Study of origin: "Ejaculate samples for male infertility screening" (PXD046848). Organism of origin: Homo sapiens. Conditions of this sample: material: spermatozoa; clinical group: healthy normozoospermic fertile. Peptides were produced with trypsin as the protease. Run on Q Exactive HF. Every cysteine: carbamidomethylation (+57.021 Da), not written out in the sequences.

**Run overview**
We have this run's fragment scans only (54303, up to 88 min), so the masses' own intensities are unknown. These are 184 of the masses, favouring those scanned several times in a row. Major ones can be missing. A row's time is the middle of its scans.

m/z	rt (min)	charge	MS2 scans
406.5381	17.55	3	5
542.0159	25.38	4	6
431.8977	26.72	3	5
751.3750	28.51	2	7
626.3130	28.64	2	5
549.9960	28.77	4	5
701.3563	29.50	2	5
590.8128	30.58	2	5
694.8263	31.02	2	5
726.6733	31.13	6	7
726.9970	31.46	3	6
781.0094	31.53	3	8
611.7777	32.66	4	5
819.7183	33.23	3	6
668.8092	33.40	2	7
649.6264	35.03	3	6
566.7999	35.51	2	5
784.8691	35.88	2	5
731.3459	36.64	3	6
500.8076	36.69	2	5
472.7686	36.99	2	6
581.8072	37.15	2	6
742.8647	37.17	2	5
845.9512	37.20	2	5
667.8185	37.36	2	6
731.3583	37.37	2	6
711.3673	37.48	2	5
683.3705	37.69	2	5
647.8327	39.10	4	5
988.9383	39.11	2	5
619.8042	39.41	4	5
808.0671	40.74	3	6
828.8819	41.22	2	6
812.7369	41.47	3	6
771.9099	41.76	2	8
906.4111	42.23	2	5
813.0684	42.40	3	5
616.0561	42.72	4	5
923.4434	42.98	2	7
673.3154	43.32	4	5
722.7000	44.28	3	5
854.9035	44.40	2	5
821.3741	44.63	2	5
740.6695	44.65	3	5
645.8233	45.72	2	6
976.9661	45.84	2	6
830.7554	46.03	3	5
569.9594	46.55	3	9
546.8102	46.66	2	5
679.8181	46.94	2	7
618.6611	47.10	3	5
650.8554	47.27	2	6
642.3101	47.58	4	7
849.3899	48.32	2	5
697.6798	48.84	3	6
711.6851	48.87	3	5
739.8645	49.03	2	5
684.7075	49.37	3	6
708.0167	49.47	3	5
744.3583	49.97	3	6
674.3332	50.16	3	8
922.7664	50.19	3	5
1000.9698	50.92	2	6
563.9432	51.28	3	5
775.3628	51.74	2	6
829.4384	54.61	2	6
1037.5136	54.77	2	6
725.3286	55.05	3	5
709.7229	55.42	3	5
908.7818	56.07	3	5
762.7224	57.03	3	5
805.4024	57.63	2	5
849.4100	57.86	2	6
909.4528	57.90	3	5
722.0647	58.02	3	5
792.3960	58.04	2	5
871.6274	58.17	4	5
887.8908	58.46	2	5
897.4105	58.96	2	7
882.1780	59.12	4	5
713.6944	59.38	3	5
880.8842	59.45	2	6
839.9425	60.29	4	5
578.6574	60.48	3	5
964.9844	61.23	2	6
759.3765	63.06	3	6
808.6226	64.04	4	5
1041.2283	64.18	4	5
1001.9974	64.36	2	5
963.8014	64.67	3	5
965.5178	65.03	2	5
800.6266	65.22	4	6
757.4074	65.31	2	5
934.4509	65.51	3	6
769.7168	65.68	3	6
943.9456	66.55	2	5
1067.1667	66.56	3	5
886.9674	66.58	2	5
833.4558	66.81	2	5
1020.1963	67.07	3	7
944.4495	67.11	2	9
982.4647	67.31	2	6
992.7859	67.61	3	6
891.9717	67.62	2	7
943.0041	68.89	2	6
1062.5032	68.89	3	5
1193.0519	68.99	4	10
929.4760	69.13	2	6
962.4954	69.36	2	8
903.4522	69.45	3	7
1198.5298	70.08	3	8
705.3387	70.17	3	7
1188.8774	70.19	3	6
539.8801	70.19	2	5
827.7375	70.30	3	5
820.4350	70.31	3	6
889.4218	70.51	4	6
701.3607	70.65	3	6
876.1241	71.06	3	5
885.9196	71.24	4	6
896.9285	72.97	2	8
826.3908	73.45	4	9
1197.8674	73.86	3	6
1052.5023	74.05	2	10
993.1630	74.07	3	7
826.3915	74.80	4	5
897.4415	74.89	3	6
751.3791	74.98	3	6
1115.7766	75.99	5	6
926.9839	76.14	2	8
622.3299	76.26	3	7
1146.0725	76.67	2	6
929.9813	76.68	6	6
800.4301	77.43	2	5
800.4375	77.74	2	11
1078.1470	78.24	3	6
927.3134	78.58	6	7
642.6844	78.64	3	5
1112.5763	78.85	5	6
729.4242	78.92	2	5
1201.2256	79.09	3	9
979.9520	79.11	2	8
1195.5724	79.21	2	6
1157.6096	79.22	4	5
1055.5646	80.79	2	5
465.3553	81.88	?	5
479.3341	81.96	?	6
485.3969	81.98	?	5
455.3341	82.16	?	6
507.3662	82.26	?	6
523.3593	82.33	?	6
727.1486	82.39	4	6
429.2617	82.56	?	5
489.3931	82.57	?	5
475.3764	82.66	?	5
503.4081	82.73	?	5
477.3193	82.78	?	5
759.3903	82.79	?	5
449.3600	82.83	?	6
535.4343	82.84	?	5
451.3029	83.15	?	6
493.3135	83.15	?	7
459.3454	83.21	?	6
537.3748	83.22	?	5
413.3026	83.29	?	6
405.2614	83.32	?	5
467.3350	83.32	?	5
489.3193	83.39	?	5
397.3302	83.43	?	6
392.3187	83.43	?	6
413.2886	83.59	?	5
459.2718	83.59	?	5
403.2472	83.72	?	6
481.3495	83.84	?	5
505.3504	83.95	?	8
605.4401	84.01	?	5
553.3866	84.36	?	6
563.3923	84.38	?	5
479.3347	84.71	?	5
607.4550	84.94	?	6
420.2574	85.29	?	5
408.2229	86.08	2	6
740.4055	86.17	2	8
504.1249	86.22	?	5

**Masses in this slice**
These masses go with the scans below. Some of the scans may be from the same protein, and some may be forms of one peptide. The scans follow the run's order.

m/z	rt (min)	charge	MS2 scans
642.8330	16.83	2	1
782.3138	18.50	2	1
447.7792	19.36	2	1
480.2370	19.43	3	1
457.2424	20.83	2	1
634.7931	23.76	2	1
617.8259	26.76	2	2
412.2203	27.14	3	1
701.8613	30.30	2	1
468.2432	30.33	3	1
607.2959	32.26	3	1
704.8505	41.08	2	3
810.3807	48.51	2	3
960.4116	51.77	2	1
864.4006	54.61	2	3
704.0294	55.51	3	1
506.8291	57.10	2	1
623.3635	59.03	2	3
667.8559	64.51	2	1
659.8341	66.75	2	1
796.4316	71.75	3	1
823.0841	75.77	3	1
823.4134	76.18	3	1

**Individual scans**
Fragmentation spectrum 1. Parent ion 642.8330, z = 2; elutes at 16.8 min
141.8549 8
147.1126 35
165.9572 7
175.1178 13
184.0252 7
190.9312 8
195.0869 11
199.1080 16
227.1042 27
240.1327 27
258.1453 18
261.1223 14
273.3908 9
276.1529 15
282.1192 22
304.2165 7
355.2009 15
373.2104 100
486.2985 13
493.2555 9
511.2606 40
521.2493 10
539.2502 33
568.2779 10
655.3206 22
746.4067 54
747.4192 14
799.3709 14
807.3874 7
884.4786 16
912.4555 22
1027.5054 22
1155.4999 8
Ion assignments: y(1) +K (147.1126), y(2) +E (276.1529), y(3) +P (373.2104), y(4) +L (486.2985), y(6) +PY (746.4067), y(9) +SGH (1027.5054), b(3) +GSI (258.1453), b(6) +SGH (539.2502), b(8) +PY (799.3709), b(9) +L (912.4555), y(3)-H2O (355.2009), b(3)-H2O (240.1327), b(6)-H2O (521.2493), b(6)-H2O++ (261.1223), a(6) (511.2606), GH internal (195.0869), PE-CO internal (199.1080), PE internal (227.1042), SGH internal (282.1192)
Proposed peptide: GSISGHPYLPEK
Confidence: 0.99

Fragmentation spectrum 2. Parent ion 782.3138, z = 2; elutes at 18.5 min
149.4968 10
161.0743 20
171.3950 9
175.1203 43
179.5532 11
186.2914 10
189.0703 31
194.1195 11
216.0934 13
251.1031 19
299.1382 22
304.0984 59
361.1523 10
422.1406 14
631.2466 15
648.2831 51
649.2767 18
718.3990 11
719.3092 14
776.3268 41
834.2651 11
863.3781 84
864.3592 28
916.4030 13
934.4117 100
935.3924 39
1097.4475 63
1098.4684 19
Ion assignments: y(1) +R (175.1203), y(5) (648.2831), y(8) +SGA (863.3781), y(9) +A (934.4117), b(2) +GM (189.0703), b(3) +D (304.0984), y(5)-NH3 (631.2466), y(9)-H2O (916.4030), a(2) (161.0743)
Proposed peptide: GMDYYASGAPCTDR
Confidence: 0.99

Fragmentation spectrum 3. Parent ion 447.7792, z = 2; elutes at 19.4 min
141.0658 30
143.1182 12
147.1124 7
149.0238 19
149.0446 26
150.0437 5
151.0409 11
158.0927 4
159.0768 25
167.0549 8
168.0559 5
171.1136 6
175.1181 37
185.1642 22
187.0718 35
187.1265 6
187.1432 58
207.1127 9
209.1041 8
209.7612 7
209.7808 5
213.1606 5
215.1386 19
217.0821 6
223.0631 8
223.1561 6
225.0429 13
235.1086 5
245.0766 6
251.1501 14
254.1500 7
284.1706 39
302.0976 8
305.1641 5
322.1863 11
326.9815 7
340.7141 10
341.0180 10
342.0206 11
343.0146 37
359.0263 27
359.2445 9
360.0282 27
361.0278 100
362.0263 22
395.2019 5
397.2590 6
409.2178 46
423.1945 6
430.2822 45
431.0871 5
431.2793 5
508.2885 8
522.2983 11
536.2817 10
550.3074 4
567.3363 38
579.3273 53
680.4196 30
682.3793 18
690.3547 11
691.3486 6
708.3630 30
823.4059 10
Ion assignments: y(1) +R (175.1181), y(3) +AL (359.2445), y(4) +A (430.2822), y(5) +H (567.3363), y(5)++ (284.1706), y(6) +L (680.4196), y(6)++ (340.7141), y(7)++ +L (397.2590), b(2) +TL (215.1386), y(1)-NH3 (158.0927), y(5)-NH3 (550.3074), a(2) (187.1432), LHA internal (322.1863)
Proposed peptide: TLLHAALR
Confidence: 0.99

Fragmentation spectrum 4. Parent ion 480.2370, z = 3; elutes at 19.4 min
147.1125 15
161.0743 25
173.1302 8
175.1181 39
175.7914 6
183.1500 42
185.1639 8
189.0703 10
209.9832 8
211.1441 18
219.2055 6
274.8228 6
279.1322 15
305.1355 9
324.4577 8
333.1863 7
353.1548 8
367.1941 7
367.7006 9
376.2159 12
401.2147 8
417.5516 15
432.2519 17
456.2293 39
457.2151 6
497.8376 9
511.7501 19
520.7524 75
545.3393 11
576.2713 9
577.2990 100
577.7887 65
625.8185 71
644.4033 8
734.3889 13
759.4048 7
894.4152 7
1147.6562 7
Ion assignments: y(1) +R (175.1181), y(3) +PE (401.2147), y(6)++ +PPR (376.2159), y(7)++ +C (456.2293), y(8)++ +E (520.7524), y(9)++ +L (577.2990), y(10)++ +P (625.8185), y(10)+++ (417.5516), b(2) +GM (189.0703), y(6)-NH3 (734.3889), y(6)-NH3++ (367.7006), y(7)-NH3 (894.4152), y(8)-H2O++ (511.7501), a(2) (161.0743), PL-CO internal (183.1500), PL internal (211.1441)
Proposed peptide: GMPLECPPRPER
Confidence: 0.99

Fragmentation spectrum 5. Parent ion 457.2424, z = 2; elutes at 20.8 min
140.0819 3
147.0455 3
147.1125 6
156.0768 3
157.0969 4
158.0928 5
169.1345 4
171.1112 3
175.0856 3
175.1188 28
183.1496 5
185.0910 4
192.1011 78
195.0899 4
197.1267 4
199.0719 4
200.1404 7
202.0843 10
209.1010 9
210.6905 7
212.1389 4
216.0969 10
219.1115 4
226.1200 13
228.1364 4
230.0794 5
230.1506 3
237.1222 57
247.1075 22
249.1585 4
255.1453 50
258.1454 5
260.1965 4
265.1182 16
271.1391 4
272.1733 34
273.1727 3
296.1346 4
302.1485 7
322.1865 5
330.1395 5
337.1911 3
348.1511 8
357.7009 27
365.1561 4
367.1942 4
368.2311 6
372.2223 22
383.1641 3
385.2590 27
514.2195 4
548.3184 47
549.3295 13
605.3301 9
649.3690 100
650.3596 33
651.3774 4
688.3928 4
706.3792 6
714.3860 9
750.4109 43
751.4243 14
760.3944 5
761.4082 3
Ion assignments: y(1) +R (175.1188), y(2) +P (272.1733), y(3) +L (385.2590), y(4) +Y (548.3184), y(5) +T (649.3690), y(6) +T (750.4109), b(2) +YT (265.1182), y(1)-NH3 (158.0928), y(2)-NH3 (255.1453), y(3)-NH3 (368.2311), y(6)-NH3++ (367.1942), b(2)-H2O (247.1075), b(3)-H2O (348.1511), a(2) (237.1222)
Proposed peptide: YTTYLPR
Confidence: 0.99

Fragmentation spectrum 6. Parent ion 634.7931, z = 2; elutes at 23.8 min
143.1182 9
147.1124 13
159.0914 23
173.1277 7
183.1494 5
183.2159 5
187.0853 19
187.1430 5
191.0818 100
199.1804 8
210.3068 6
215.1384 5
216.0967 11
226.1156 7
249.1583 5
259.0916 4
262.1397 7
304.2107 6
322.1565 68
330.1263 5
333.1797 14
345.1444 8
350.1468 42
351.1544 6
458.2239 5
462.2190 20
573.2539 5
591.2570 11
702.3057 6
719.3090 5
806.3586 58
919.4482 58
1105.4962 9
Ion assignments: y(1) +K (147.1124), y(2) +D (262.1397), y(3) +A (333.1797), y(4) +E (462.2190), y(5) +E (591.2570), y(6) +Q (719.3090), y(7) +S (806.3586), y(8) +L (919.4482), y(9) +W (1105.4962), b(2) +YW (350.1468), y(5)-H2O (573.2539), y(6)-NH3 (702.3057), y(6)-H2O++ (351.1544), a(2) (322.1565), SQ internal (216.0967), EE internal (259.0916), EEA internal (330.1263), LSQE internal (458.2239), imm. W (159.0914)
Proposed peptide: YWLSQEEADK
Confidence: 0.99

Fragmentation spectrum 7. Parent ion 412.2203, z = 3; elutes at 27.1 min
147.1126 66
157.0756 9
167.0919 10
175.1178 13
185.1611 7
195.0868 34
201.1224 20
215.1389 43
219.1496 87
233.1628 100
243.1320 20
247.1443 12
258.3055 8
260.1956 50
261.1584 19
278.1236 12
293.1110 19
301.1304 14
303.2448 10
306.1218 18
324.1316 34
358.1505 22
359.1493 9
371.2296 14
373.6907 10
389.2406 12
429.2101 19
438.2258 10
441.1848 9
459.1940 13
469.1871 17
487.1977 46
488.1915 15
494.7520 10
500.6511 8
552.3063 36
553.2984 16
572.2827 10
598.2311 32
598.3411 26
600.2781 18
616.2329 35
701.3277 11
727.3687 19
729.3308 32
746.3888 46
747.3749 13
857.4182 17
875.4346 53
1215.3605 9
Ion assignments: y(1) +K (147.1126), y(2) +L (260.1956), y(3) +E (389.2406), y(4) +Y (552.3063), y(6) +GH (746.3888), y(6)++ (373.6907), y(7) +E (875.4346), y(8)++ +I (494.7520), b(2) +VF (247.1443), y(3)-H2O (371.2296), y(7)-H2O (857.4182), y(7)-H2O++ (429.2101), a(2) (219.1496), EGH-H2O internal (306.1218), EGH internal (324.1316), GHY internal (358.1505), EGHY internal (487.1977)
Proposed peptide: VFIEGHYELK
Confidence: 0.99

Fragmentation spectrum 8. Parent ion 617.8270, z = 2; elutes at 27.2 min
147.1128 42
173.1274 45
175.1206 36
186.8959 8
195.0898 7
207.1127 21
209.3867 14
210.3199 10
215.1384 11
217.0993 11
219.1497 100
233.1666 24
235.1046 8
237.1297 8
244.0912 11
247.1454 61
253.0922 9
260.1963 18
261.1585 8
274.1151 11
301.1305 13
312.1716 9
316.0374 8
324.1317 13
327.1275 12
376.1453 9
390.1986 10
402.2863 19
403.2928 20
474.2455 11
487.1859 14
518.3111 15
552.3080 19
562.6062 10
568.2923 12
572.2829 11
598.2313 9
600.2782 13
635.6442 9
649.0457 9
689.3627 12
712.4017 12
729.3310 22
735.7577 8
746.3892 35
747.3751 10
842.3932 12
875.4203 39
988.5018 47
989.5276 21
The same neutral mass as scan 7, in a different charge state and at about the same time. Shared peaks include scan 7's b(2), y(1), y(2), y(4), y(6) and y(7).
Ion assignments: y(1) +K (147.1128), y(2) +L (260.1963), y(4) +YE (552.3080), y(5) +H (689.3627), y(6) +G (746.3892), y(7) +E (875.4203), y(8) +I (988.5018), y(9)++ +F (568.2923), b(2) +VF (247.1454), a(2) (219.1497), FI-CO internal (233.1666), FI internal (261.1585), HY internal (301.1305), EGH internal (324.1317)
Proposed peptide: VFIEGHYELK
Confidence: 0.99

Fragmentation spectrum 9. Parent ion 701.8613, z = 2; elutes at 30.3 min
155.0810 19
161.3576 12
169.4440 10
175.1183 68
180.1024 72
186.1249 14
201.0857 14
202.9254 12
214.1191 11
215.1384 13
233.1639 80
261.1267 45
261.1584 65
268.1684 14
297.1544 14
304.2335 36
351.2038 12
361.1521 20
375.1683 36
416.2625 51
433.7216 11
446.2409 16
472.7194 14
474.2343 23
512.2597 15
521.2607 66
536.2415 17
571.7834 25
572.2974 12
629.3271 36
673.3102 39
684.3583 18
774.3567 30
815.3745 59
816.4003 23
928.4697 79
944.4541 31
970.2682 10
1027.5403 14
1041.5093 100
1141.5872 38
Ion assignments: y(1) +R (175.1183), y(4) +TME (536.2415), y(5) +H (673.3102), y(6) +T (774.3567), y(8) +GL (944.4541), y(9) +P (1041.5093), y(9)++ (521.2607), y(10)++ +T (571.7834), b(2) +FL (261.1584), y(9)-H2O++ (512.2597), a(2) (233.1639), PG internal (155.0810), LT internal (215.1384)
Proposed peptide: FLTPGLTHTMER
Confidence: 0.99
Looks chimeric with: IM(+15.99)NVIGEPIDER, charge 2, m/z 701.35; its peaks: b(2) (261.1267), b(3) (375.1683), b(4) (474.2343), y(5) (629.3271), y(8) (928.4697), y(9) (1027.5403), y(10) (1141.5872)

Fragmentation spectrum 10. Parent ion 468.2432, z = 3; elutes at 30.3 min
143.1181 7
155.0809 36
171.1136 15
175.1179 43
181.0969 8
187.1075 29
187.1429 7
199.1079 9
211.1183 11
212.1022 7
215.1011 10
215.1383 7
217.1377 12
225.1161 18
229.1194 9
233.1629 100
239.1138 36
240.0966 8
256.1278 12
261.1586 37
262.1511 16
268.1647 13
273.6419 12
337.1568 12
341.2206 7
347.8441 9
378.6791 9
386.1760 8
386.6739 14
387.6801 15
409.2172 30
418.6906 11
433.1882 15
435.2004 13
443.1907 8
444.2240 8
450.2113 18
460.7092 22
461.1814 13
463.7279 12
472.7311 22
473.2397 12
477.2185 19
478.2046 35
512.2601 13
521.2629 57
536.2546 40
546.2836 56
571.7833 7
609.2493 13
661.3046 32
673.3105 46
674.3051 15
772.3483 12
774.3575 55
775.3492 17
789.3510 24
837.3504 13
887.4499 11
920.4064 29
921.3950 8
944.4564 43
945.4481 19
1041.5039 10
Same neutral mass as scan 9, in a different charge state and at about the same time. The peaks in common include scan 9's y(1), y(4), y(5), y(6), y(8), y(9), y(9)++ and y(10)++.
Ion assignments: y(1) +R (175.1179), y(3) +ME (435.2004), y(4) +T (536.2546), y(5) +H (673.3105), y(5)++ (337.1568), y(6) +T (774.3575), y(6)++ (387.6801), y(7) +L (887.4499), y(7)++ (444.2240), y(8) +G (944.4564), y(8)++ (472.7311), y(9) +P (1041.5039), y(9)++ (521.2629), y(9)+++ (347.8441), y(10)++ +T (571.7833), b(2) +FL (261.1586), y(6)-H2O++ (378.6791), y(8)-H2O++ (463.7279), y(9)-H2O++ (512.2601), a(2) (233.1629), GL-CO internal (143.1181), PG internal (155.0809), GL internal (171.1136), TP-H2O internal (181.0969), LT-CO internal (187.1429), TP internal (199.1079), TH-CO internal (211.1183), LT internal (215.1383), TH internal (239.1138), TPG internal (256.1278), PGL internal (268.1647), GLTH internal (409.2172)
Proposed peptide: FLTPGLTHTMER
Confidence: 0.99

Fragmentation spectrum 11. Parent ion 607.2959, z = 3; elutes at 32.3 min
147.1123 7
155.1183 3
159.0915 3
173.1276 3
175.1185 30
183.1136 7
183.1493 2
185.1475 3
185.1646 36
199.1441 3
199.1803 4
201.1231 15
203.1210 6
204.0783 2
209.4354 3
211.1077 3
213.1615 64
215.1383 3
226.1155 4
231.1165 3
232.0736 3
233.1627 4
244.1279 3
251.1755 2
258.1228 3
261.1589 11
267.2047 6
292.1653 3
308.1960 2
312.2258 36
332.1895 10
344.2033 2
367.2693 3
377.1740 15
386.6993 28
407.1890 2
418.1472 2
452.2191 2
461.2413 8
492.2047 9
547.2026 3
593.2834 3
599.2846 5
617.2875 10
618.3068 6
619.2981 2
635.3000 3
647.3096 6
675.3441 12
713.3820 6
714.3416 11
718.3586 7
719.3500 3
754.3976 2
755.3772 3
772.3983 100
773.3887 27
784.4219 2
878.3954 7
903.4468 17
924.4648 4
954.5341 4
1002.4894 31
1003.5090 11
Ion assignments: y(1) +K (147.1123), y(2) +N (261.1589), y(3) +A (332.1895), y(4) +E (461.2413), y(5) +W (647.3096), y(6) +A (718.3586), y(7) +C (878.3954), y(10)++ +PPL (593.2834), b(5) (635.3000), y(2)-NH3 (244.1279), b(2)-H2O (211.1077), b(5)-H2O (617.2875), b(6)-H2O (714.3416), b(8)-H2O (924.4648), a(2) (201.1231), imm. W (159.0915)
Proposed peptide: EVYKDPPLCAWEANK
Confidence: 0.99

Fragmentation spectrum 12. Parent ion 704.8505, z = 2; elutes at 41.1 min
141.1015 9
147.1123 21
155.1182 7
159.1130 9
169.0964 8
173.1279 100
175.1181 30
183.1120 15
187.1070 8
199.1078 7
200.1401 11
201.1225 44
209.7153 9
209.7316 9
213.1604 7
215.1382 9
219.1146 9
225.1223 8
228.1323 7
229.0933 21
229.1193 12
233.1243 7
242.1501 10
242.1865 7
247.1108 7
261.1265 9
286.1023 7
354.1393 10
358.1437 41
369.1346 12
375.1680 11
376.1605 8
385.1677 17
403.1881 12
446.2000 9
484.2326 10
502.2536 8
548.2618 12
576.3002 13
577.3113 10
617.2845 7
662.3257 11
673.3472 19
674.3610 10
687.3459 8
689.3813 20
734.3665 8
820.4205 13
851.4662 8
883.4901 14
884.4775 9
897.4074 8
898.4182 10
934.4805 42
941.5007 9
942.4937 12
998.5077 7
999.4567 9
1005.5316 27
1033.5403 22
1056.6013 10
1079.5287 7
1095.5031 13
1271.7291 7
Ion assignments: y(1) +R (175.1181), y(5) (576.3002), y(6) +L (689.3813), y(7) +M (820.4205), y(8) +N (934.4805), y(9) +V (1033.5403), b(2) +EV (229.1193), b(3) +M(+15.99) (376.1605), b(3)-H2O (358.1437), a(2) (201.1225)
Proposed peptide: EVM(+15.99)VNMLNSLSR
Confidence: 0.99

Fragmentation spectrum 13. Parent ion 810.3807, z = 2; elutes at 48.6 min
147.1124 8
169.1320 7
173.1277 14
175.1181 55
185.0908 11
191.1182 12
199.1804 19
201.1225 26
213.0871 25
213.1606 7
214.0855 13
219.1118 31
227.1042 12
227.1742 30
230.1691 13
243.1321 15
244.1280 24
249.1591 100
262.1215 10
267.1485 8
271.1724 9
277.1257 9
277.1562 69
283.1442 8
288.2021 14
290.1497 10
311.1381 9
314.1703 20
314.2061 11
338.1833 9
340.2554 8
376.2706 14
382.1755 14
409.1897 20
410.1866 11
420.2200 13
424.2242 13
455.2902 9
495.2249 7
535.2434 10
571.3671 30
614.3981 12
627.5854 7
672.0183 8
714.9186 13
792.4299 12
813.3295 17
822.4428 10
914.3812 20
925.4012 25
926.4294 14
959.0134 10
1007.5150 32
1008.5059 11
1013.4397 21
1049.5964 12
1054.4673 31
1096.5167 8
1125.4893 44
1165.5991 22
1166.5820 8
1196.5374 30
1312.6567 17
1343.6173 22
Ion assignments: y(1) +R (175.1181), y(2) +I (288.2021), y(7) (925.4012), y(8) +E (1054.4673), y(9) +A (1125.4893), y(10) +A (1196.5374), y(11) +F (1343.6173), b(2) +IY (277.1562), b(3) +F (424.2242), y(2)-NH3 (271.1724), a(2) (249.1591), FAA internal (290.1497), YFA internal (382.1755)
Proposed peptide: IYFAAEDTNFCIR
Confidence: 0.99
Looks chimeric with: SLLFM(+15.99)VTYDDGSTR, charge 2, m/z 810.89; its peaks: b(2) (201.1225), b(3) (314.2061), y(4) (420.2200), y(5) (535.2434), y(8) (914.3812)

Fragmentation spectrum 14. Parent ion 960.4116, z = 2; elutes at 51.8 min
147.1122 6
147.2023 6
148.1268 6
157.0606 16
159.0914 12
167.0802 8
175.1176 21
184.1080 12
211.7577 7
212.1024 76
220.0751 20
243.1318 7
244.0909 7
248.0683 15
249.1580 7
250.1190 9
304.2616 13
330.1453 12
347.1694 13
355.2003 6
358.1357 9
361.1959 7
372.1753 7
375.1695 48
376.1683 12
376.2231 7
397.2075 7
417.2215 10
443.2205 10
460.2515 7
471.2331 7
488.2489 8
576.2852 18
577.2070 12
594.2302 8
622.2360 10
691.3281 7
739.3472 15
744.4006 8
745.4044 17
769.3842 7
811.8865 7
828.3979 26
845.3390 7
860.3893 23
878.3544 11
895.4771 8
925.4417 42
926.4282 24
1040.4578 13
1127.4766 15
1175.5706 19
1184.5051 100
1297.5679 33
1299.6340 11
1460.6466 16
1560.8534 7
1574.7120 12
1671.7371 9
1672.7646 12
Ion assignments: y(1) +R (175.1176), y(2) +W (361.1959), y(4) +NT (576.2852), y(5) +Y (739.3472), y(7) +DW (1040.4578), y(8) +S (1127.4766), y(9) +G (1184.5051), y(11) +YL (1460.6466), y(12) +N (1574.7120), y(13) +P (1671.7371), b(2) +CS (248.0683), a(2) (220.0751), PNYL internal (488.2489), imm. W (159.0914)
Proposed peptide: CSPNYLGSDWYNTWR via the M+1 peak
Confidence: 0.99

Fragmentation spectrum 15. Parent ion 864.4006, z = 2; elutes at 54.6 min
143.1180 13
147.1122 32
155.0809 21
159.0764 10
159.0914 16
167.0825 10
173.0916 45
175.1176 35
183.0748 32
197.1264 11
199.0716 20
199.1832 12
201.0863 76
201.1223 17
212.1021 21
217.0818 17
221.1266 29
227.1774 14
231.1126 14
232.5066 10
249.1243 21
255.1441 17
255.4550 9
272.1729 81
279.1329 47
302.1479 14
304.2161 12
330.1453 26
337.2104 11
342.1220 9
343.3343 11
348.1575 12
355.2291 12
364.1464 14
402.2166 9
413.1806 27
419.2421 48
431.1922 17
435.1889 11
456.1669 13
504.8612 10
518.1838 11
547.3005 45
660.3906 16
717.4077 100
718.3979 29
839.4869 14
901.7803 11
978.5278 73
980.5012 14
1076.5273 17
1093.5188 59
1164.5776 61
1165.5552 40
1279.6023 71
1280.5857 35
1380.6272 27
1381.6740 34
Ion assignments: y(1) +R (175.1176), y(2) +P (272.1729), y(3) +F (419.2421), y(4) +Q (547.3005), y(5) +I (660.3906), y(6) +G (717.4077), y(8) +NF (978.5278), y(10) +AD (1164.5776), y(11) +D (1279.6023), y(12) +T (1380.6272), b(2) +EA (201.0863), b(3) +F (348.1575), y(2)-NH3 (255.1441), y(3)-NH3 (402.2166), y(9)-NH3 (1076.5273), b(2)-H2O (183.0748), b(3)-H2O (330.1453), b(4)-H2O (431.1922), a(2) (173.0916), TD-H2O internal (199.0716), TD internal (217.0818), FT-H2O internal (231.1126), FT internal (249.1243), AFTD internal (435.1889)
Proposed peptide: EAFTDADNFGIQFPR
Confidence: 0.99

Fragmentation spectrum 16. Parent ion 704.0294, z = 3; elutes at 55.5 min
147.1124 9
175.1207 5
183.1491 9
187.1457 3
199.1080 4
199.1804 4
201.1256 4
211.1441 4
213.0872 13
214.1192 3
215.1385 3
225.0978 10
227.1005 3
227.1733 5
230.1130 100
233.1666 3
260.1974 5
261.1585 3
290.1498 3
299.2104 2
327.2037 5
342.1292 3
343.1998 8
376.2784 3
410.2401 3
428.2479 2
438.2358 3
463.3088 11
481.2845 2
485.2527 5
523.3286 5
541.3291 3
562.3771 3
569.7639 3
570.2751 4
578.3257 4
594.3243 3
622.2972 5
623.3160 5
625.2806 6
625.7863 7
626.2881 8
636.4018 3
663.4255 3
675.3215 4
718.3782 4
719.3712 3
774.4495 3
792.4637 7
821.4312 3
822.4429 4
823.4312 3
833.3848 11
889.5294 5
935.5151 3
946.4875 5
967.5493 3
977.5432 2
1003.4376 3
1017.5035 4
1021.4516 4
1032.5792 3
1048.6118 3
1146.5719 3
Ion assignments: y(1) +K (147.1124), y(2) +I (260.1974), y(4)++ +FN (261.1585), y(5) +G (578.3257), y(7) +TL (792.4637), b(9) (1021.4516), y(7)-H2O (774.4495), b(9)-H2O (1003.4376)
Proposed peptide: KFN(+0.98)GEDIDTISPTLGFNIK
Confidence: 0.45
Alternatives: another sequence or form (0.55)

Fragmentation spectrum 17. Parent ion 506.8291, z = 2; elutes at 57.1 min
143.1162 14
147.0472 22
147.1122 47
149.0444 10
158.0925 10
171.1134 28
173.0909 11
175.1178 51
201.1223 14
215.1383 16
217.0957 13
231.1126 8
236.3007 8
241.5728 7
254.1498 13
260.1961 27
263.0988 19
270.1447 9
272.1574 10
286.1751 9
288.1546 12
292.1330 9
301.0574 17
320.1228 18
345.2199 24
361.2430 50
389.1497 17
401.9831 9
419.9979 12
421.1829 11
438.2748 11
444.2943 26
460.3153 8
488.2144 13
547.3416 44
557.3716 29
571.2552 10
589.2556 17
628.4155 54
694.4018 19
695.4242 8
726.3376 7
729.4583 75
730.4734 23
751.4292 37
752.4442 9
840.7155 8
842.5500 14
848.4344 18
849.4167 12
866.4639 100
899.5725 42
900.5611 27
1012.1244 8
Ion assignments: y(1) +R (175.1178), y(3) +GL (345.2199), y(4) +V (444.2943), y(5) +L (557.3716), y(6) +A (628.4155), y(7) +T (729.4583), y(8) +L (842.5500), y(9) +G (899.5725), b(2) +LG (171.1134), y(1)-NH3 (158.0925), b(5)-H2O (438.2748), a(2) (143.1162), LTA internal (286.1751)
Proposed peptide: LGLTALVGLR
Confidence: 0.99

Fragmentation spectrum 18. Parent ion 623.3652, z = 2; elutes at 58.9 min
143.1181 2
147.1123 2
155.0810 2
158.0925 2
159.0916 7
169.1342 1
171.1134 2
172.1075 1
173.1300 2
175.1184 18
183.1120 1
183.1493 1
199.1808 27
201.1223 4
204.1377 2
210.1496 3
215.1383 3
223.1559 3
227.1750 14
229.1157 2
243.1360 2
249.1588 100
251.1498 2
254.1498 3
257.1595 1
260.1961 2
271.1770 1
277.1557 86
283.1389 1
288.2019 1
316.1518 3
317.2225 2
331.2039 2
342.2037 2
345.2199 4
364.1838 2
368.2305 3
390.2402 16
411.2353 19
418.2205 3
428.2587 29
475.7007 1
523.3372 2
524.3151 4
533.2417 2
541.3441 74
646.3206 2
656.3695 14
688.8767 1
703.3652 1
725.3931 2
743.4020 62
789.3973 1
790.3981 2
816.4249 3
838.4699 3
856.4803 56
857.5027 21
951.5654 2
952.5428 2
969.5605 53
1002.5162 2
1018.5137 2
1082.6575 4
Ion assignments: y(1) +R (175.1184), y(3) +GV (331.2039), y(4) +P (428.2587), y(5) +L (541.3441), y(5)++ (271.1770), y(6) +D (656.3695), y(7) +S (743.4020), y(8) +L (856.4803), y(9) +L (969.5605), y(10) +L (1082.6575), b(2) +YL (277.1557), b(3) +L (390.2402), y(1)-NH3 (158.0925), y(2)-NH3 (257.1595), y(4)-NH3 (411.2353), y(5)-NH3 (524.3151), y(7)-H2O (725.3931), y(8)-H2O (838.4699), y(9)-H2O (951.5654), y(9)-NH3 (952.5428), a(2) (249.1588), PG internal (155.0810), LS-H2O internal (183.1120), LL-CO internal (199.1808), LS internal (201.1223), LL internal (227.1750), DL internal (229.1157), PGV internal (254.1498), LSD internal (316.1518)
Proposed peptide: YLLLSDLPGVR
Confidence: 0.99

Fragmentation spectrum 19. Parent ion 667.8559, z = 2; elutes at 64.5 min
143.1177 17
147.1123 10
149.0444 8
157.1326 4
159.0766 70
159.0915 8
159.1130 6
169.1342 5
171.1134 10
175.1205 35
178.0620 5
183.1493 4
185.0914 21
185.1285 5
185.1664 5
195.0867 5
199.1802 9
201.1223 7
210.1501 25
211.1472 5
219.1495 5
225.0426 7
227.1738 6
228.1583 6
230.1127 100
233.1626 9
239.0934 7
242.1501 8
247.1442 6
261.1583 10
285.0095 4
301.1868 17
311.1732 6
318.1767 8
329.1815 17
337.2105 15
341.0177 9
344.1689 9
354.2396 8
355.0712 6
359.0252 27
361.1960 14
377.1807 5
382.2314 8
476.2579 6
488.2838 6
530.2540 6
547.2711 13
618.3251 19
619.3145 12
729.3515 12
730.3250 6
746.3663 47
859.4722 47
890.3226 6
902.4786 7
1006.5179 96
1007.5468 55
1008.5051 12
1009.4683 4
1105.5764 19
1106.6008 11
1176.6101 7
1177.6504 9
Ion assignments: y(1) +R (175.1205), y(2) +W (361.1960), y(3) +W (547.2711), y(4) +A (618.3251), y(5) +Q (746.3663), y(6) +I (859.4722), y(7) +F (1006.5179), y(8) +V (1105.5764), y(9) +A (1176.6101), b(2) +SA (159.0766), b(3) +A (230.1127), b(4) +V (329.1815), b(5) +F (476.2579), y(2)-NH3 (344.1689), y(3)-NH3 (530.2540), y(5)-NH3 (729.3515), b(4)-H2O (311.1732), a(4) (301.1868), AV-CO internal (143.1177), AV internal (171.1134), VF-CO internal (219.1495), FI-CO internal (233.1626), IQ internal (242.1501), VF internal (247.1442), FI internal (261.1583), VFIQ internal (488.2838), imm. W (159.0915)
Proposed peptide: SAAVFIQAWWR
Confidence: 0.99

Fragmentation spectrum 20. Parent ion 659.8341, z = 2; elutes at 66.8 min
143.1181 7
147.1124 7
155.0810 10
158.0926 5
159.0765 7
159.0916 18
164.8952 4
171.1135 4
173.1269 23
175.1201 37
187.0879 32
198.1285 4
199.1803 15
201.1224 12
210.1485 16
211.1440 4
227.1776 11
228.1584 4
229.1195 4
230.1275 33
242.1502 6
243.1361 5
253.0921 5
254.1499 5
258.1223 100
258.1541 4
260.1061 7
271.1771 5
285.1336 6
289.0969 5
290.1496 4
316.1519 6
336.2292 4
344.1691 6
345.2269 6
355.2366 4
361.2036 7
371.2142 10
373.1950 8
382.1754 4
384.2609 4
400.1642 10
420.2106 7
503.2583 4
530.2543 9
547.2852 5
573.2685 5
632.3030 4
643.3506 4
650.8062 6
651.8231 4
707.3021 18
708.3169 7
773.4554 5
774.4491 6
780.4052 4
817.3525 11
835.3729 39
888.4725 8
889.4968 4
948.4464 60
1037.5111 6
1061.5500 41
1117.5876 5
Ion assignments: y(1) +R (175.1201), y(2) +W (361.2036), y(3) +W (547.2852), y(4) +C (707.3021), y(5) +Q (835.3729), y(6) +I (948.4464), y(7) +I (1061.5500), b(2) +AW (258.1223), b(3) +I (371.2142), y(1)-NH3 (158.0926), y(2)-NH3 (344.1691), y(3)-NH3 (530.2543), a(2) (230.1275), II-CO internal (199.1803), II internal (227.1776), IQ internal (242.1502), QC internal (289.0969), IIQ internal (355.2366), imm. W (159.0916)
Proposed peptide: AWIIQCWWR
Confidence: 0.90

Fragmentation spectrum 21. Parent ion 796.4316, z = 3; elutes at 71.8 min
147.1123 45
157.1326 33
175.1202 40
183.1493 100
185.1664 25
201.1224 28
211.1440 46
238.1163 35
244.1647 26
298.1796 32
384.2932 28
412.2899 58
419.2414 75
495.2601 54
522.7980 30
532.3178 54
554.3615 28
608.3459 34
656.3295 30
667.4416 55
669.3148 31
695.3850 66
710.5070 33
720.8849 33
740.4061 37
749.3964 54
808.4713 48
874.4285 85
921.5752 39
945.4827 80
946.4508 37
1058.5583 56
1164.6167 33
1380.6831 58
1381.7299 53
Ion assignments: nothing assigned
Proposed peptide: unidentified

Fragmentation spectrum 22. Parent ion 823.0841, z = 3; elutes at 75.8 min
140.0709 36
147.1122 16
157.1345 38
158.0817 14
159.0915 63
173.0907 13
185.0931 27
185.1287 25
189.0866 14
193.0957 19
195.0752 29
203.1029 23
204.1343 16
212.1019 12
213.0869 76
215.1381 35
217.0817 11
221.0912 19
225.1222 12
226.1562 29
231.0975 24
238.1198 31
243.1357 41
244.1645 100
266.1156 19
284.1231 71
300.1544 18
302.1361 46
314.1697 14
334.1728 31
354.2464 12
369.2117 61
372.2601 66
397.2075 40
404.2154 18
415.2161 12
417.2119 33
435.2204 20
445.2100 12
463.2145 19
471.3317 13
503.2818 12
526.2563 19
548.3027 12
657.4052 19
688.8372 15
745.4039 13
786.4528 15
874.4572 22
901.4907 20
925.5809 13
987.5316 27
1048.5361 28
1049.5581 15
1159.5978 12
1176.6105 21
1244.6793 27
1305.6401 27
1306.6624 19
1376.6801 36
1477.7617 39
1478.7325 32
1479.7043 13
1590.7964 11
Ion assignments: y(1) +K (147.1122), y(2) +P (244.1645), y(3) +K (372.2601), y(4) +V (471.3317), y(5) +W (657.4052), y(6) +E (786.4528), y(7) +D (901.4907), y(8) +F (1048.5361), y(9) +Q (1176.6105), y(10) +E (1305.6401), y(11) +A (1376.6801), y(11)++ (688.8372), y(12) +T (1477.7617), y(13) +L (1590.7964), b(2) +ET (231.0975), b(3) +A (302.1361), b(4) +I (415.2161), y(2)-H2O (226.1562), y(3)-H2O (354.2464), y(9)-NH3 (1159.5978), b(2)-H2O (213.0869), b(3)-H2O (284.1231), b(4)-H2O (397.2075), b(5)-H2O (526.2563), a(2) (203.1029), AI-CO internal (157.1345), TA internal (173.0907), AI internal (185.1287), GY-CO internal (193.0957), LT internal (215.1381), GY internal (221.0912), ELG internal (300.1544), AIE internal (314.1697), LGY internal (334.1728), GYLT internal (435.2204), ELGY internal (463.2145), imm. W (159.0915)
Proposed peptide: ETAIELGYLTAEQFDEWVKPK
Confidence: 0.99
Looks chimeric with: SEWGSLLEELVAEGK, charge 2, m/z 823.91; its peaks: y(2) (204.1343), b(2) (217.0817), y(4) (404.2154), y(5) (503.2818), y(7) (745.4039), y(9) (987.5316)

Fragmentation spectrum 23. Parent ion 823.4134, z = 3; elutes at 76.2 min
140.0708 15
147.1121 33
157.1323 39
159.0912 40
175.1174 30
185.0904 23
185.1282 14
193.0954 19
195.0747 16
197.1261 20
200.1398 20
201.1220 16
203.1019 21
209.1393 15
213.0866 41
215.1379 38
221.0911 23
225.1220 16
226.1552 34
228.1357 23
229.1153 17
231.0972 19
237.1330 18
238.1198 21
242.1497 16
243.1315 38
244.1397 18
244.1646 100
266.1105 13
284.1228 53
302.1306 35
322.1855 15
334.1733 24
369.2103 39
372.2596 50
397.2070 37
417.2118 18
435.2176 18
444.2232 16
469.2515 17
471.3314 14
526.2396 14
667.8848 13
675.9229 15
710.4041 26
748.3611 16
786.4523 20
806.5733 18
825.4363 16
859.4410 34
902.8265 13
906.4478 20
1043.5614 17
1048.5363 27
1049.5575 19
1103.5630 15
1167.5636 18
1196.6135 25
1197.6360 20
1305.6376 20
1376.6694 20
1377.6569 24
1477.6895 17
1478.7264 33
Compared with scan 22, this peptide measures about 0.99 Da heavier. Shared peaks include that scan's b(2), b(3), y(1), y(2), y(3), y(4), y(6) and y(8). Shifted by that mass: scan 22's y(11) to 1377.6569, y(12) to 1478.7264.
Ion assignments: y(1) +K (147.1121), y(2) +P (244.1646), y(3) +K (372.2596), y(4) +V (471.3314), y(6) +EW (786.4523), y(8) +FD (1048.5363), y(11) +AEQ(+0.98) (1377.6569), y(12) +T (1478.7264), y(15)++ +GYL (906.4478), b(2) +ET (231.0972), b(3) +A (302.1306), y(2)-H2O (226.1552), b(2)-H2O (213.0866), b(3)-H2O (284.1228), b(4)-H2O (397.2070), a(2) (203.1019), LGY internal (334.1733), imm. W (159.0912)
Proposed peptide: ETAIELGYLTAEQ(+0.98)FDEWVKPK
Confidence: 0.65
Alternatives: ETAIELGYLTAEQFDEWVKPK via the M+1 peak (0.05); another sequence or form (0.30)

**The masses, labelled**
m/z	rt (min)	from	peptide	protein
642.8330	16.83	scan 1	GSISGHPYLPEK	SPMIP6
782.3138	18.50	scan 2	GMDYYASGAPCTDR	SPMIP6
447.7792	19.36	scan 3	TLLHAALR	IQCF5 (or a close relative)
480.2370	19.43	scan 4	GMPLECPPRPER	SPMIP6
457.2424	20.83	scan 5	YTTYLPR	SPMIP6
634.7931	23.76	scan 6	YWLSQEEADK	SPMIP6
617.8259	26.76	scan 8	VFIEGHYELK	IQCF5
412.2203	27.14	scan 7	VFIEGHYELK	IQCF5
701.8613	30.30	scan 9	FLTPGLTHTMER	SPMIP6
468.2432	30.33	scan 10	FLTPGLTHTMER	SPMIP6
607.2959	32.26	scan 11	EVYKDPPLCAWEANK	SPMIP6
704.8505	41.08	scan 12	EVM(+15.99)VNMLNSLSR	SPMIP6
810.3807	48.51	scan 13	IYFAAEDTNFCIR	PLSCR2
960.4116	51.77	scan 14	CSPNYLGSDWYNTWR via the M+1 peak	SPMIP6
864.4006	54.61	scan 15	EAFTDADNFGIQFPR	PLSCR2
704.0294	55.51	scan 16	KFN(+0.98)GEDIDTISPTLGFNIK (only a guess)	ARL2, if the peptide is right
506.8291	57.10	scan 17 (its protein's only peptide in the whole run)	LGLTALVGLR	TPD52L3 (rests on one peptide)
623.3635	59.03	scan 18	YLLLSDLPGVR	DMAC2L
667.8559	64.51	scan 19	SAAVFIQAWWR	IQCF5
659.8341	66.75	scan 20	AWIIQCWWR	IQCF5 (or a close relative)
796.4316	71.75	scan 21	unknown	-
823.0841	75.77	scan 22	ETAIELGYLTAEQFDEWVKPK	FH
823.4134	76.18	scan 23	ETAIELGYLTAEQ(+0.98)FDEWVKPK (uncertain)	FH, if the peptide is right

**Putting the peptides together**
- Scans 1, 2, 4, 5, 6, 9, 10, 11, 12 and 14: 9 peptides of Sperm microtubule inner protein 6 (SPMIP6, Q8NCR6). These scans cover residues 27-53, 75-111, 123-129, 142-153, 160-171 and 210-223 of its 262 residues.
- Scans 3, 7, 8, 19 and 20: 4 peptides of IQ domain-containing protein F5 (IQCF5, A8MTL0). These scans cover residues 13-23, 30-46 and 110-119 of its 148 residues. 2 of the peptides could also come from a close relative.
- Scans 13 and 15: 2 peptides of Phospholipid scramblase 2 (PLSCR2, Q9NRY7). These scans cover residues 127-139 and 257-271 of its 297 residues.